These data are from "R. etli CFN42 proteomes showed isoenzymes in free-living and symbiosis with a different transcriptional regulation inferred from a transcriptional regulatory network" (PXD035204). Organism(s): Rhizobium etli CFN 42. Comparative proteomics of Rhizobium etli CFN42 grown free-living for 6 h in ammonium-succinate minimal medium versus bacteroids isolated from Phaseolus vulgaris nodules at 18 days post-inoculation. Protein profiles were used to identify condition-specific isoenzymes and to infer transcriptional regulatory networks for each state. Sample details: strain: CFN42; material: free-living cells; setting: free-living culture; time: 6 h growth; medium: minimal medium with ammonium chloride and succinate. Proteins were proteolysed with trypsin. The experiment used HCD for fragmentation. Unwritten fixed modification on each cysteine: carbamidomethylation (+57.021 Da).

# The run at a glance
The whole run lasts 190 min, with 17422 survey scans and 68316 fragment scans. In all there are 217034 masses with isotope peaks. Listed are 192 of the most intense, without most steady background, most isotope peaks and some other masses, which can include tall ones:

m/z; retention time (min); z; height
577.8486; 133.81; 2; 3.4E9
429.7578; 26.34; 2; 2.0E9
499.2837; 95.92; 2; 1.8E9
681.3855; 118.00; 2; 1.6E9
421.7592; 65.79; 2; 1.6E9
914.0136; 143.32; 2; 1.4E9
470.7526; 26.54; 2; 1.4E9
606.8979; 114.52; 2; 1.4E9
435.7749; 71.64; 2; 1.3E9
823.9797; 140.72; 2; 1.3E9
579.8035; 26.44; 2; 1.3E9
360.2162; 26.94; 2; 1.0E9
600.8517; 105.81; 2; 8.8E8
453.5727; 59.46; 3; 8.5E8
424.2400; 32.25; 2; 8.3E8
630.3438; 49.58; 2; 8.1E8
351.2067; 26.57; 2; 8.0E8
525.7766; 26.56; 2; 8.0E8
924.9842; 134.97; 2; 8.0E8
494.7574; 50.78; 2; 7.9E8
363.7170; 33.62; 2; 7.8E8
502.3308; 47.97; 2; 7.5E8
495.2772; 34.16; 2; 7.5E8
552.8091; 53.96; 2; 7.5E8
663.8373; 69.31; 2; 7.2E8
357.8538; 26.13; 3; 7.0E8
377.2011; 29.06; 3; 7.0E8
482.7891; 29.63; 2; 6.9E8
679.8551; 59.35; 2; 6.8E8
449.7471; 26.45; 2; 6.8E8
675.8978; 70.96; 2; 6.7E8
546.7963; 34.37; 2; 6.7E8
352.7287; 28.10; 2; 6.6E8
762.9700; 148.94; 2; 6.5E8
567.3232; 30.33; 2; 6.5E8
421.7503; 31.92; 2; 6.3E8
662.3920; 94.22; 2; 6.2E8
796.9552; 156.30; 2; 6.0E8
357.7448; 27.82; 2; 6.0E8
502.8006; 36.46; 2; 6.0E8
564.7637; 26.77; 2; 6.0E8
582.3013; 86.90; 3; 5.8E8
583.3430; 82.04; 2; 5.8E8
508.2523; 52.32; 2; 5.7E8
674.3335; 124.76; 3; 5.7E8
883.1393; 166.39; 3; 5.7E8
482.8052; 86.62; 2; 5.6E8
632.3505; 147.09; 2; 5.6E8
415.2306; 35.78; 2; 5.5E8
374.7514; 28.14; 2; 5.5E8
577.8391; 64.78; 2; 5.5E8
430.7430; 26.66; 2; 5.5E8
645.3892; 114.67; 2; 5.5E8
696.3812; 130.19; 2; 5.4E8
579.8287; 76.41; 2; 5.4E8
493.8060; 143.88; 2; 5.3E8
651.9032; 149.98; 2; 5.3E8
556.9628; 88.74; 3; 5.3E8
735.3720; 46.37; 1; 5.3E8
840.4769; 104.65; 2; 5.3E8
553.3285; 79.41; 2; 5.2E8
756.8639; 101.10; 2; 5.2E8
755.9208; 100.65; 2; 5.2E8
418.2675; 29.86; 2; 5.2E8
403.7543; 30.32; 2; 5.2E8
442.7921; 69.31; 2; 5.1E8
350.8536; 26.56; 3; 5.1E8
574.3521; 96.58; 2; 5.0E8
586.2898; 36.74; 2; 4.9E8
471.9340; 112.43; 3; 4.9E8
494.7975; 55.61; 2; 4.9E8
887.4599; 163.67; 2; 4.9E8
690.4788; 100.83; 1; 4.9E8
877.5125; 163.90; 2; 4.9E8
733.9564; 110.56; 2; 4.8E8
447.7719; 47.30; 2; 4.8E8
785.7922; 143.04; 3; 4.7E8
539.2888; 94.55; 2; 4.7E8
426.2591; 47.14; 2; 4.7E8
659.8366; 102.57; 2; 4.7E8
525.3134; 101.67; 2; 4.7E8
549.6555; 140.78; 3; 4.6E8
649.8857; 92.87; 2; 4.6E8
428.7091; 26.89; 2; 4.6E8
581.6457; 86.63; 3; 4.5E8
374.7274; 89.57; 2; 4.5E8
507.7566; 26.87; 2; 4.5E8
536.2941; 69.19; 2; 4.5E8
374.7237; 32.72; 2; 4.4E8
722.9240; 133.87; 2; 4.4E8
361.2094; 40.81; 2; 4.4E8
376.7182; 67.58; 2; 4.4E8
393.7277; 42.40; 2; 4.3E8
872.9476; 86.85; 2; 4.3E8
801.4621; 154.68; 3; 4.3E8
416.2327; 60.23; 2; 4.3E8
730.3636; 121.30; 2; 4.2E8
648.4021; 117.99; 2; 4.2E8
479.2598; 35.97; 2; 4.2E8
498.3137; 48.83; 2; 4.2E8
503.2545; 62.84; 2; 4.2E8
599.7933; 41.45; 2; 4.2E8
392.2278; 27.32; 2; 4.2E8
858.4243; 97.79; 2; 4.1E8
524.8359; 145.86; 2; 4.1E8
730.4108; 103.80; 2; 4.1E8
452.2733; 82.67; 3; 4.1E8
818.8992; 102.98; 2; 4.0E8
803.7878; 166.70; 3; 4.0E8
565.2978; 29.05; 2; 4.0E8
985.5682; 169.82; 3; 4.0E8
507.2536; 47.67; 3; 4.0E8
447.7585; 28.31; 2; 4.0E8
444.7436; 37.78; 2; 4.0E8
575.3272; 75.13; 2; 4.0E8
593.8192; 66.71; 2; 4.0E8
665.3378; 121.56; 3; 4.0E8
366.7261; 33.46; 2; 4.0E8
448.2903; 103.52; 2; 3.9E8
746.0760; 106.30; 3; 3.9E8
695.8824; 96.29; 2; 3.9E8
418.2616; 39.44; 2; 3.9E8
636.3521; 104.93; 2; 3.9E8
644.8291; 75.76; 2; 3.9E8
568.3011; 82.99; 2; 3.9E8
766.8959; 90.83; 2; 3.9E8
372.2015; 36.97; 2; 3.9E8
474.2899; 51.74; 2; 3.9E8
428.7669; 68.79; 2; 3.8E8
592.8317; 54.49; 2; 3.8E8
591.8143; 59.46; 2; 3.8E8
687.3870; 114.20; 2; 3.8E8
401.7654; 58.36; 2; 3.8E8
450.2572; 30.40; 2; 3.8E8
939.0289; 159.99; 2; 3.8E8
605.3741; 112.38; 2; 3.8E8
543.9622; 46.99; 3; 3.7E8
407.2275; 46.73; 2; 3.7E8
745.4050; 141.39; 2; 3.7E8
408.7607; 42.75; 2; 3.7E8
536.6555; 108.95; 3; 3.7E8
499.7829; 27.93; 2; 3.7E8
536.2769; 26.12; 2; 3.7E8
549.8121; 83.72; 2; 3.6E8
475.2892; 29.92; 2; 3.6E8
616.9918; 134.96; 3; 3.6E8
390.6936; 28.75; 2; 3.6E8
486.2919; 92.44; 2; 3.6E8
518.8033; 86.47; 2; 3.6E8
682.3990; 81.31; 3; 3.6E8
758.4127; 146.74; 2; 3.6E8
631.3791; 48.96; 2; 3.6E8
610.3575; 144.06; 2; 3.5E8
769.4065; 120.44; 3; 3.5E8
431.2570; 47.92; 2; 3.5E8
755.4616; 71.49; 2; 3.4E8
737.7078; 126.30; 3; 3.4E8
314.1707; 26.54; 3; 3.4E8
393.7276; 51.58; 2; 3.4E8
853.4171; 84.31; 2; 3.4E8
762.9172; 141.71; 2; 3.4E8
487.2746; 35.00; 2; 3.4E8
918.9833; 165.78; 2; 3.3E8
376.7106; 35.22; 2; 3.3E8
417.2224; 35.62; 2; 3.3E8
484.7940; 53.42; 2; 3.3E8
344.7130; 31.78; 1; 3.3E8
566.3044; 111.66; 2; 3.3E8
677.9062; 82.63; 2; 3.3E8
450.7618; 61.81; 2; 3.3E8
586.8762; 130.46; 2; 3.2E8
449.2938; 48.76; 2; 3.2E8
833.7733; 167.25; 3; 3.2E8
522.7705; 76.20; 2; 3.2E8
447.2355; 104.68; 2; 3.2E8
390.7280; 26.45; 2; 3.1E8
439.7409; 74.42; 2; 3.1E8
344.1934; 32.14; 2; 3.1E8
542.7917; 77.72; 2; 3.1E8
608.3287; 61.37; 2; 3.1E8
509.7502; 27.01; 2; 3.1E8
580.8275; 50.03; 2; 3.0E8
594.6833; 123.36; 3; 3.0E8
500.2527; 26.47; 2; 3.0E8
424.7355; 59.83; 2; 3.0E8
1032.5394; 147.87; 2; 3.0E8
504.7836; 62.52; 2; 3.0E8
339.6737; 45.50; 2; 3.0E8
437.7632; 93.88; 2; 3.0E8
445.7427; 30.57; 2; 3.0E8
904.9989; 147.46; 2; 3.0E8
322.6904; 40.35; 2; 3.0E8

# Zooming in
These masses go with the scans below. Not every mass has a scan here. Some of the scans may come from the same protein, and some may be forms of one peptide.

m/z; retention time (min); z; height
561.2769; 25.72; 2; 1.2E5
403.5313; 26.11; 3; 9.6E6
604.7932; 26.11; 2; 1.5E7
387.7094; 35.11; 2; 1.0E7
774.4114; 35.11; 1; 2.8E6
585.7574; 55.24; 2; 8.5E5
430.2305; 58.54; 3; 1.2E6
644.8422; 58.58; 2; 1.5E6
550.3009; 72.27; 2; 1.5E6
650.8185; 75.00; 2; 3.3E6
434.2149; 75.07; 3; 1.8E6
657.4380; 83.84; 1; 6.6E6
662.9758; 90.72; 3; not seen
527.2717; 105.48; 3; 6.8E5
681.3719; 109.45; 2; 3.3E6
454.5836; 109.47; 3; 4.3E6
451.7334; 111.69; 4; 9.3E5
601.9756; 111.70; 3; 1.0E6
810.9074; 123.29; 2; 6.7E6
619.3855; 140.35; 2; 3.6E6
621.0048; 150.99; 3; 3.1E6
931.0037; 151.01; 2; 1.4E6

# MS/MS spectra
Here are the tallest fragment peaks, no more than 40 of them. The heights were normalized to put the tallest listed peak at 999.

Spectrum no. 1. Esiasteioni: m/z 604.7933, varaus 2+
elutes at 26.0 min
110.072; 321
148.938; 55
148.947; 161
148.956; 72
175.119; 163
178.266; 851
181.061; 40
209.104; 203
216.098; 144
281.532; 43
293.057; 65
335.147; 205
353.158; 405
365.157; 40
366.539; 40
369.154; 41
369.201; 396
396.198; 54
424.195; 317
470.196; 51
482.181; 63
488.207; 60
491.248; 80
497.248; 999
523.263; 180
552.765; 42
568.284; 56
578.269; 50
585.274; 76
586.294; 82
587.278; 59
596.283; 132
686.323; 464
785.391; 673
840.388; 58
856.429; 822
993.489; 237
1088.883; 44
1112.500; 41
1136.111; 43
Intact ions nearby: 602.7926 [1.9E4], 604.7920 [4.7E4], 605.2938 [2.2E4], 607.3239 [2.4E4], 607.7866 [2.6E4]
First choice: SQHAVTTDGHR, confident
Identified fragments: y1 175.119, y3 369.201, y5 585.274, y6 686.323, y7 785.391, y8 856.429, y9 993.489, y9++ 497.248, b2 216.098, b3 353.158, b4 424.195, b5 523.263, b8 840.388, y10-NH3++ 552.765, b3-H2O 335.147, a4 396.198, parent-NH3++ 596.283, internal HA 209.104, imm H 110.072

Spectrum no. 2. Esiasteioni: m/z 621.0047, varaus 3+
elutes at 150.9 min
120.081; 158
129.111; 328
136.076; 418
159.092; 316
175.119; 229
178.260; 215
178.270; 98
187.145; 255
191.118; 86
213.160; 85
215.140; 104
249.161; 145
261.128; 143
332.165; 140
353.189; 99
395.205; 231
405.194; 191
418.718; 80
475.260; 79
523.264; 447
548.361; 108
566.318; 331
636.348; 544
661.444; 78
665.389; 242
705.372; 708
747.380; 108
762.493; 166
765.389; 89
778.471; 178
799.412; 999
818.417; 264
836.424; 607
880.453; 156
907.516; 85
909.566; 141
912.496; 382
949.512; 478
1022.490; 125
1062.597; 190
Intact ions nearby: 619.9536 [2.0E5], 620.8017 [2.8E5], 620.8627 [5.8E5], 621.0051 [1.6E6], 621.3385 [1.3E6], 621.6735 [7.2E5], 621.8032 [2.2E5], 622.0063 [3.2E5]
First choice: INHADLTALLYIQGYR, confident
Identified fragments: y1 175.119, y3 395.205, y4 523.264, y5 636.348, y6 799.412, y7 912.496, b7 765.389, b8 836.424, b8++ 418.718, b9 949.512, b9++ 475.260, b10 1062.597, b7-H2O 747.380, b8-H2O 818.417, internal LT-CO 187.145, internal LT 215.140, imm Y 136.076

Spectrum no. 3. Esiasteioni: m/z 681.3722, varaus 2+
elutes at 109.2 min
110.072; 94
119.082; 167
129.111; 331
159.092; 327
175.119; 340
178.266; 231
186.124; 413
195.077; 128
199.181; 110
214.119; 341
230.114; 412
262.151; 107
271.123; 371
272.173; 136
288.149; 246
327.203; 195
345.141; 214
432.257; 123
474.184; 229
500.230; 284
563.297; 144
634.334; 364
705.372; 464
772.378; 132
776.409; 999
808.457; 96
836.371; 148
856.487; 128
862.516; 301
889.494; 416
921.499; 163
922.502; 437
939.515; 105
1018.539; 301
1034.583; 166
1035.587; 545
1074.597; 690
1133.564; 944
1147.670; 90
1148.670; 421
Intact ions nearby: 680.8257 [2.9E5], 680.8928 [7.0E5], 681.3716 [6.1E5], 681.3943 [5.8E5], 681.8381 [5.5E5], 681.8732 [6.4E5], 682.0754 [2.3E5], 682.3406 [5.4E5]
First choice: MRPDINVITFR, fairly confident
Identified fragments: y1 175.119, y7 862.516, y9 1074.597, b2 288.149, b4 500.230, b8 939.515, b2-NH3 271.123, b8-H2O 921.499, internal INV 327.203
Looks chimeric with: TQDEIAAAMGISR/2 at m/z 681.84, with b2 230.114, y2 262.151, b3 345.141, y4 432.257, b4 474.184, y5 563.297, y6 634.334, y7 705.372, y8 776.409, y9 889.494, y10 1018.539, y11 1133.564

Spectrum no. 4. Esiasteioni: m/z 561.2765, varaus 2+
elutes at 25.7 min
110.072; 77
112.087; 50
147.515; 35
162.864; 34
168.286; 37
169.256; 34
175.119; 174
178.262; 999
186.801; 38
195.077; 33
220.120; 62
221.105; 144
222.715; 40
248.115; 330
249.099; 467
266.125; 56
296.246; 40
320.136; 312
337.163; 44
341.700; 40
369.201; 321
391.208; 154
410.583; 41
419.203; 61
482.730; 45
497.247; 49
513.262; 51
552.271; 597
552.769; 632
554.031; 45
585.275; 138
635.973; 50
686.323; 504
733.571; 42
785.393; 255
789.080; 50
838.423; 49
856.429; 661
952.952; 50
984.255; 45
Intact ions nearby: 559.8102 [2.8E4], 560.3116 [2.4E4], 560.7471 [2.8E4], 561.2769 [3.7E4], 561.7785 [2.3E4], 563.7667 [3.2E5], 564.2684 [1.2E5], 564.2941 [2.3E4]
Compared with scan 1, the neutral mass is about 87.03 Da lighter. Shared peaks include that scan's y1, y3, y5, y6, y7, y8 and y9++. Moved by the same mass: that scan's b3 to 266.125 (b2 here), b4 to 337.163 (b3 here).
First choice: QHAVTTDGHR, confident
Identified fragments: y1 175.119, y3 369.201, y5 585.275, y6 686.323, y7 785.393, y8 856.429, y9++ 497.247, b2 266.125, b3 337.163, y8-H2O 838.423, b2-H2O 248.115, b2-NH3 249.099, b3-NH3 320.136, b4-NH3 419.203, parent-H2O++ 552.271, parent-NH3++ 552.769, imm H 110.072, imm R-NH3 112.087

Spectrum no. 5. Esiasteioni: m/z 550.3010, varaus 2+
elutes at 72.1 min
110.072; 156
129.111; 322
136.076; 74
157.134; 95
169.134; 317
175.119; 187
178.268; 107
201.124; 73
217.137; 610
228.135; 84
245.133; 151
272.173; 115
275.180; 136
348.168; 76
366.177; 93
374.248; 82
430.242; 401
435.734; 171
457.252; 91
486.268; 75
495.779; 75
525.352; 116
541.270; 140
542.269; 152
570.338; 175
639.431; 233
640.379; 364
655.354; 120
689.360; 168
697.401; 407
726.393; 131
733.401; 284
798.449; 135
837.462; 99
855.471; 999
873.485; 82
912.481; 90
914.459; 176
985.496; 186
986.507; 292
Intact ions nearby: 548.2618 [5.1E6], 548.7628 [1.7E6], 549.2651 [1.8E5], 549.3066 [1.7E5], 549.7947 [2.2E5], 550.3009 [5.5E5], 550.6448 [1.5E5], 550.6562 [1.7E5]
First choice: VM[+15.9949]GVGPIPASR, fairly confident
Identified fragments: y1 175.119, y4 430.242, y6 640.379, y7 697.401

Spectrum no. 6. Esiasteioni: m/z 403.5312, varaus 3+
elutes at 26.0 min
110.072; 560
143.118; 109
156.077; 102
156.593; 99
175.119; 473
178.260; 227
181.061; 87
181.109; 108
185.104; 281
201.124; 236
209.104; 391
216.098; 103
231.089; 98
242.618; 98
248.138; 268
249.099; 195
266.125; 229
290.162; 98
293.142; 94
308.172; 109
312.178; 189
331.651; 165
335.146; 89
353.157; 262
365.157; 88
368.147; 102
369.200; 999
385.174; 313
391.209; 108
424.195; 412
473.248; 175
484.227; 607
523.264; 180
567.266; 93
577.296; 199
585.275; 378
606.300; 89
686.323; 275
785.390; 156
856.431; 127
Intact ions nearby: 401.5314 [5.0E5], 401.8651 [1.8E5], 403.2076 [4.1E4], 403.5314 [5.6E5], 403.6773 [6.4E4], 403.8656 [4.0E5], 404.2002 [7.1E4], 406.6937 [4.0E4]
Same neutral mass as scan 1, in a different charge state and at about the same time. The peaks in common include that scan's b4, b5, y1, y3, y5, y6, y7 and y8.
First choice: SQHAVTTDGHR, confident
Identified fragments: y1 175.119, y2 312.178, y2++ 156.593, y3 369.200, y3++ 185.104, y4 484.227, y4++ 242.618, y5 585.275, y5++ 293.142, y6 686.323, y7 785.390, y8 856.431, b2 216.098, b3 353.157, b4 424.195, b5 523.264, y5-H2O 567.266, b3-H2O 335.146, b6-H2O 606.300, internal HA-CO 181.109, internal VT 201.124, internal HA 209.104, internal QH 266.125, internal HAV 308.172, imm H 110.072

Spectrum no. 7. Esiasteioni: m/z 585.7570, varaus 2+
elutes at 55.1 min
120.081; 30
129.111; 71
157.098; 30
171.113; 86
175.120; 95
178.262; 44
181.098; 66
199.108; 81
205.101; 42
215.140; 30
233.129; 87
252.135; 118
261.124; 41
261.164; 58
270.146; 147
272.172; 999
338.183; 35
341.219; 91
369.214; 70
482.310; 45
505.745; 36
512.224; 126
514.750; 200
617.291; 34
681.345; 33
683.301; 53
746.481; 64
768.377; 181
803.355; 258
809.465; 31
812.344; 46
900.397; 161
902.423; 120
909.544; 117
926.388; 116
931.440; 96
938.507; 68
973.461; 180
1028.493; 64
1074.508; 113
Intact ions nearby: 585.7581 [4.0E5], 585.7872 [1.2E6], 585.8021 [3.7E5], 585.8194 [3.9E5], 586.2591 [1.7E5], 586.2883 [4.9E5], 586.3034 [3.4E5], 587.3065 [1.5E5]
First choice: FPNESEEYR, fairly confident
Identified fragments: y1 175.120, y2 338.183, y5 683.301, y6 812.344, y7 926.388, y8++ 512.224, imm F 120.081

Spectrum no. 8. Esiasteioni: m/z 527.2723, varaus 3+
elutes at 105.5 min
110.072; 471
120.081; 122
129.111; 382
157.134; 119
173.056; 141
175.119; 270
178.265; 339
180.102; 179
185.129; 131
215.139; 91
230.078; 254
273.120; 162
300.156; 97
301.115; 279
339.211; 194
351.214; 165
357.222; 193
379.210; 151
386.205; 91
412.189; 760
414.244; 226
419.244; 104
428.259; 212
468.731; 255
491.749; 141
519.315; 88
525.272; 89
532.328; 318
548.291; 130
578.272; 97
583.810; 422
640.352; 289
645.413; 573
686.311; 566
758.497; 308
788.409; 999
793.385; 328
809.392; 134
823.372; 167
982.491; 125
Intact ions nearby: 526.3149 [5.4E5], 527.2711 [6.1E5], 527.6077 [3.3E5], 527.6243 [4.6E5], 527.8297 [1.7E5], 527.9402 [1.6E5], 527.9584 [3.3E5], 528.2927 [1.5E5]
First choice: N[+0.9840]GGAIALGHPLGMSGAR, fairly confident
Identified fragments: y1 175.119, y6 578.272, y8 788.409, y10 982.491, y10++ 491.749, y11++ 548.291, y12++ 583.810, y13++ 640.352, b2 173.056, b3 230.078, b4 301.115, a4 273.120, internal ALGH 379.210, imm H 110.072

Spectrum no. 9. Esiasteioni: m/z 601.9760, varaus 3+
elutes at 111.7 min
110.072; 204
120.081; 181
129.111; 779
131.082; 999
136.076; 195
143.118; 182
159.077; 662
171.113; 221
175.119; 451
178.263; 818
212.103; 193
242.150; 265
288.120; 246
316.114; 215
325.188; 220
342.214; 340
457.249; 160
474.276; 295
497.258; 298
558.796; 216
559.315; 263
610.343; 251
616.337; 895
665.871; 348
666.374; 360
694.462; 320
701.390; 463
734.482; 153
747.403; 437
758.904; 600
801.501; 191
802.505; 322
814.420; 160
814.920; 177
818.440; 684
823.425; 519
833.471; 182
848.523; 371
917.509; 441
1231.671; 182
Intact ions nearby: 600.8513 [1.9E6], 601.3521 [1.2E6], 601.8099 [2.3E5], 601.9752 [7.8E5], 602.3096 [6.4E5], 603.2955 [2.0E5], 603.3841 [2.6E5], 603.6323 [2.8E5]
First choice: SAEDAVNSLVAHINHAR, confident
Identified fragments: y1 175.119, y4 497.258, y5 610.343, y6 747.403, y7 818.440, y8 917.509, y10++ 559.315, y11 1231.671, y11++ 616.337, y12++ 665.871, y13++ 701.390, y14++ 758.904, y15++ 823.425, b2 159.077, b3 288.120, y15-H2O++ 814.420, y15-NH3++ 814.920, a2 131.082, internal AV-CO 143.118, internal AV 171.113, internal AED 316.114, imm H 110.072, y12++ M+1 666.374

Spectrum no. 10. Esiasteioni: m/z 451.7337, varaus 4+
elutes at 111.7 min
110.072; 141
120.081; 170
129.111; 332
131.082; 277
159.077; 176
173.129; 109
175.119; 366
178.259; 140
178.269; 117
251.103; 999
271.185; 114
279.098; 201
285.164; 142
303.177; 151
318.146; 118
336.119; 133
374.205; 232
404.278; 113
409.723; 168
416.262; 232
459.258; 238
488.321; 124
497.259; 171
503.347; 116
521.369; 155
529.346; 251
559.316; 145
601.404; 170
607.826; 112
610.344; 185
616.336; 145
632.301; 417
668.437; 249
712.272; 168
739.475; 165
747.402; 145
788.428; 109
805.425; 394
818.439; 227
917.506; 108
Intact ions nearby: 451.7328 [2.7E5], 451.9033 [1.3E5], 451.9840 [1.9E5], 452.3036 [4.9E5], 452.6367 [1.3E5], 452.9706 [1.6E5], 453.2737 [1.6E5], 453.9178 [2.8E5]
Same neutral mass as scan 9, at another charge and at about the same time. Recurring here: that scan's y1, y4, y5, y6, y7, y8, y10++ and y11++.
First choice: SAEDAVNSLVAHINHAR, confident
Identified fragments: y1 175.119, y4 497.259, y5 610.344, y6 747.402, y6++ 374.205, y7 818.439, y7++ 409.723, y8 917.506, y8++ 459.258, y10++ 559.316, y11++ 616.336, b2 159.077, y11-NH3++ 607.826, a2 131.082, imm H 110.072
Looks chimeric with: HADLDCILLAGR/3 at m/z 451.90, with y3 303.177, y4 416.262, y5 529.346, b6 712.272

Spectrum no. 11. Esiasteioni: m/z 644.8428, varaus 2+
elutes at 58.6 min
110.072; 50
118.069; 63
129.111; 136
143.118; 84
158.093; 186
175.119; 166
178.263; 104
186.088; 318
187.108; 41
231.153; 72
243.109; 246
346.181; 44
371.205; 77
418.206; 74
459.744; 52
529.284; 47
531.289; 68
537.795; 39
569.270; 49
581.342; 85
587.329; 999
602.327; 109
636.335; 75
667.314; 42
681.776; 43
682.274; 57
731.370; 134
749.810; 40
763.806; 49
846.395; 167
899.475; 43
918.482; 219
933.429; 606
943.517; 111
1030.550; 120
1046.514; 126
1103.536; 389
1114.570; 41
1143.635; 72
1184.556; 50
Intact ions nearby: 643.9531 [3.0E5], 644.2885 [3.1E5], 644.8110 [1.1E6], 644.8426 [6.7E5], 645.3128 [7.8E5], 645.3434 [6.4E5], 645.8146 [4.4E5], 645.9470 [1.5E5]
First choice: DVRPGQFVSQR, confident
Identified fragments: y1 175.119, y8 918.482, y8++ 459.744, y9++ 537.795, y10++ 587.329, b3 371.205, b8 899.475, b10 1114.570, y1-NH3 158.093, y9-NH3++ 529.284, a2 187.108
Looks chimeric with: NAGLSDEAINER/2 at m/z 644.81, with b2 186.088, b3 243.109, y3 418.206, y4 531.289, y5 602.327, y6 731.370, y7 846.395, y8 933.429, y9 1046.514, y10 1103.536

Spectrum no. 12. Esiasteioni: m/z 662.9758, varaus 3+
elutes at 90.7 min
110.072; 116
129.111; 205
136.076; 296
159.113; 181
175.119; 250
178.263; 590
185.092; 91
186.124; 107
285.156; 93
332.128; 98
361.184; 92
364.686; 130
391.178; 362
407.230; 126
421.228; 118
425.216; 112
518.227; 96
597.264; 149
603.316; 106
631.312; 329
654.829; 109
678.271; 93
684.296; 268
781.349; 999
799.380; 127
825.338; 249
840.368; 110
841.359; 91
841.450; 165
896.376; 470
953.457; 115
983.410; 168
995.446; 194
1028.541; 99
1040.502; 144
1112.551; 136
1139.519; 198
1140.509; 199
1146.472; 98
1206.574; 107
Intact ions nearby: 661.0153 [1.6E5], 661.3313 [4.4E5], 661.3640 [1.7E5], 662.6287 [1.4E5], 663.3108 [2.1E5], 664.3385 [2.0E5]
First choice: GWHHLPLYSDPSGDYSR, confident
Identified fragments: y1 175.119, y3 425.216, y5 597.264, y6 684.296, y7 781.349, y7++ 391.178, y8 896.376, y9 983.410, y10 1146.472, b4 518.227, b5 631.312, b6++ 364.686, b7 841.450, b7++ 421.228, b10 1206.574, a5 603.316, internal PS 185.092, imm H 110.072, imm Y 136.076

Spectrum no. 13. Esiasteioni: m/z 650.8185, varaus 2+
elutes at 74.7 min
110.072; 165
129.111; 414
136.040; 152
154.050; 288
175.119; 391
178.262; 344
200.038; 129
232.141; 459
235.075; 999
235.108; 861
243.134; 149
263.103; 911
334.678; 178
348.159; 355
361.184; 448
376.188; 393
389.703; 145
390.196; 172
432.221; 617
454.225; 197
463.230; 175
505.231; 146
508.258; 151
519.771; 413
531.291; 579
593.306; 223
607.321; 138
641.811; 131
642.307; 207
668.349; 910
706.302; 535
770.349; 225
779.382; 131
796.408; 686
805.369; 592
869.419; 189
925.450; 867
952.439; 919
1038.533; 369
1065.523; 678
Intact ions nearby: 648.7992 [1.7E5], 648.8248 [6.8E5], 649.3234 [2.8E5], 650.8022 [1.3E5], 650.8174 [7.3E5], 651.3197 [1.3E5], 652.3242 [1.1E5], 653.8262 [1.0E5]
First choice: DFLEQHVAEGR, confident
Identified fragments: y1 175.119, y2 232.141, y3 361.184, y4 432.221, y5 531.291, y6 668.349, y6++ 334.678, y7 796.408, y8 925.450, y8++ 463.230, y9 1038.533, y9++ 519.771, y10++ 593.306, b2 263.103, b3 376.188, b4 505.231, b6 770.349, b7 869.419, y7-NH3 779.382, y7-H2O++ 389.703, y7-NH3++ 390.196, y8-H2O++ 454.225, a2 235.108, parent-H2O++ 641.811, parent-NH3++ 642.307, internal LE 243.134, imm H 110.072

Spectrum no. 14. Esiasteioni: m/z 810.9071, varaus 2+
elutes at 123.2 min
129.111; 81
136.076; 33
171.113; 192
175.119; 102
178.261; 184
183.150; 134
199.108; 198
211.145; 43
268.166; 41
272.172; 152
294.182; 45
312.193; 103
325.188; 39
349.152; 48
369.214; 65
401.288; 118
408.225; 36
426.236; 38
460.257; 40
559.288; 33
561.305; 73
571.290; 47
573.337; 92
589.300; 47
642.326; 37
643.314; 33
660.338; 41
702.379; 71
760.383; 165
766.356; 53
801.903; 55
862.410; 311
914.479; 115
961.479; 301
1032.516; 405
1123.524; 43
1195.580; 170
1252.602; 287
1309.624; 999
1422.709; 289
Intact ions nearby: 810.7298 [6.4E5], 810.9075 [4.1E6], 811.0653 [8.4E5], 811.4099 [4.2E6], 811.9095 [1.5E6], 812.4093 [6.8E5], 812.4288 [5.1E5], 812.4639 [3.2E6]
First choice: TPIGGYAVCEGDLIR, confident
Identified fragments: y1 175.119, y3 401.288, y5 573.337, y6 702.379, y7 862.410, y8 961.479, y9 1032.516, y10 1195.580, y11 1252.602, y12 1309.624, y13 1422.709, y14++ 760.383, b2 199.108, b3 312.193, b4 369.214, b5 426.236, b6 589.300, b7 660.338, b3-H2O 294.182, b5-H2O 408.225, b6-H2O 571.290, b7-H2O 642.326, a2 171.113, a6 561.305, parent-H2O++ 801.903, internal PI-CO 183.150, internal PI 211.145, internal PIG 268.166, internal PIGG 325.188, internal GGYA 349.152, internal PIGGYA 559.288, imm Y 136.076

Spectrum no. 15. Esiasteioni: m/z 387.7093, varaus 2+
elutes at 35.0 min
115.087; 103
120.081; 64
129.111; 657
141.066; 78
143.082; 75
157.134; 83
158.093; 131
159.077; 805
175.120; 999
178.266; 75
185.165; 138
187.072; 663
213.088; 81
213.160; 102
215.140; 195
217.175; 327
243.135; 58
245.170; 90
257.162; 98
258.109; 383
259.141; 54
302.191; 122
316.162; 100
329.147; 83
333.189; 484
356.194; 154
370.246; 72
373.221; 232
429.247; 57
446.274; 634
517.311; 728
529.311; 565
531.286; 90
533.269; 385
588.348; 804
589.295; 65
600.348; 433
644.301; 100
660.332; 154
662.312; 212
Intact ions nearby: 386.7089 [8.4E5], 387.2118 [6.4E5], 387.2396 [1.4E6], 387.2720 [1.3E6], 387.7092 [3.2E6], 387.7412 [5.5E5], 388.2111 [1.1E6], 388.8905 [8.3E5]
First choice: DAAALGTR, confident
Identified fragments: y1 175.120, y3 333.189, y4 446.274, y5 517.311, y6 588.348, b2 187.072, b3 258.109, b4 329.147, y1-NH3 158.093, y2-NH3 259.141, y3-NH3 316.162, y4-NH3 429.247, a2 159.077, internal AA-CO 115.087, internal AA 143.082

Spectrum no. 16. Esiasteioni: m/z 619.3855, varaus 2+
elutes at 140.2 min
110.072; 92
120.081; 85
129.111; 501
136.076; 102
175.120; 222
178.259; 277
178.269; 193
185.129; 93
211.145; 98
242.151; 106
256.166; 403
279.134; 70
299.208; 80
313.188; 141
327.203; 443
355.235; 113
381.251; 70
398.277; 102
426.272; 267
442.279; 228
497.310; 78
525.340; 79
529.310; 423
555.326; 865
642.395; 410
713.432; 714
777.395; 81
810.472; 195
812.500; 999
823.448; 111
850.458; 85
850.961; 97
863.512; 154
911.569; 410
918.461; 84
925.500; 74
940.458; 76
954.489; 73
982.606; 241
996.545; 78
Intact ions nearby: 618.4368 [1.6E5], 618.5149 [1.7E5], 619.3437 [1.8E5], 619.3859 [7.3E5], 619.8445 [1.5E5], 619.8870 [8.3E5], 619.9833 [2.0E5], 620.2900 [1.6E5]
First choice: AALAVVALSPIGR, confident
Identified fragments: y1 175.120, y4 442.279, y5 529.310, y6 642.395, y7 713.432, y8 812.500, y9 911.569, y10 982.606, b3 256.166, b4 327.203, b5 426.272, b6 525.340, y6-NH3++ 313.188, a4 299.208, a5 398.277, internal AL 185.129, internal PI 211.145, internal ALAV 355.235

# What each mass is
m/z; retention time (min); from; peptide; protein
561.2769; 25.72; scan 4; QHAVTTDGHR; hemC
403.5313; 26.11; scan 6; SQHAVTTDGHR; hemC
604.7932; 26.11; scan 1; SQHAVTTDGHR; hemC
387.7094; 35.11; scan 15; DAAALGTR; hemC
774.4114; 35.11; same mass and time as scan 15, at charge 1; DAAALGTR; hemC
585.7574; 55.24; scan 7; FPNESEEYR; Hypothetical conserved protein (Q2K062)
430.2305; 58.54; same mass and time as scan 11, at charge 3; DVRPGQFVSQR; Probable transcriptional regulator protein, GntR family (Q2JZJ8)
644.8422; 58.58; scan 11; DVRPGQFVSQR; Probable transcriptional regulator protein, GntR family (Q2JZJ8)
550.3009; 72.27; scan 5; VM[+15.9949]GVGPIPASR; pcaF
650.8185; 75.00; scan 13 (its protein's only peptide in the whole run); DFLEQHVAEGR; Probable transcriptional regulator protein, TetR family (Q2K428) (rests on one peptide)
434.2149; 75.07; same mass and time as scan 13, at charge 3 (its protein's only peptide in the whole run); DFLEQHVAEGR; Probable transcriptional regulator protein, TetR family (Q2K428) (rests on one peptide)
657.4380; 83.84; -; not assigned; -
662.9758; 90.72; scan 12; GWHHLPLYSDPSGDYSR; Hypothetical conserved protein (Q2K062)
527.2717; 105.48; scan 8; N[+0.9840]GGAIALGHPLGMSGAR; pcaF
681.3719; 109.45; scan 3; MRPDINVITFR; hemC
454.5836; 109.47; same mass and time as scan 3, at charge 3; MRPDINVITFR; hemC
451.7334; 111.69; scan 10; SAEDAVNSLVAHINHAR; Probable transcriptional regulator protein, GntR family (Q2JZJ8)
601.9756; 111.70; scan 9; SAEDAVNSLVAHINHAR; Probable transcriptional regulator protein, GntR family (Q2JZJ8)
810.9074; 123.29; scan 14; TPIGGYAVCEGDLIR; hemC
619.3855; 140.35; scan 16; AALAVVALSPIGR; Hypothetical conserved protein (Q2K062)
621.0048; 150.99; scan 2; INHADLTALLYIQGYR; serB
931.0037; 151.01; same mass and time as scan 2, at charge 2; INHADLTALLYIQGYR; serB

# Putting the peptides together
- Scans 1, 3, 4, 6, 14 and 15: 5 peptides of Porphobilinogen deaminase (hemC, Q2K3D6). These scans cover residues 141-151, 246-260, 272-282 and 284-291 of its 309 residues.
- Scans 5 and 8: 2 peptides of Beta-ketoadipyl-CoA thiolase (pcaF, Q2K0J2). These scans cover residues 294-304 and 349-365 of its 401 residues.
- Scans 7, 12 and 16: 3 peptides of Hypothetical conserved protein (RHE_PE00067, Q2K062). These scans cover residues 20-28, 122-134 and 143-159 of its 233 residues.
- Scans 9, 10 and 11: 2 peptides of Probable transcriptional regulator protein, GntR family (RHE_PF00095, Q2JZJ8). These scans cover residues 26-36 and 197-213 of its 219 residues.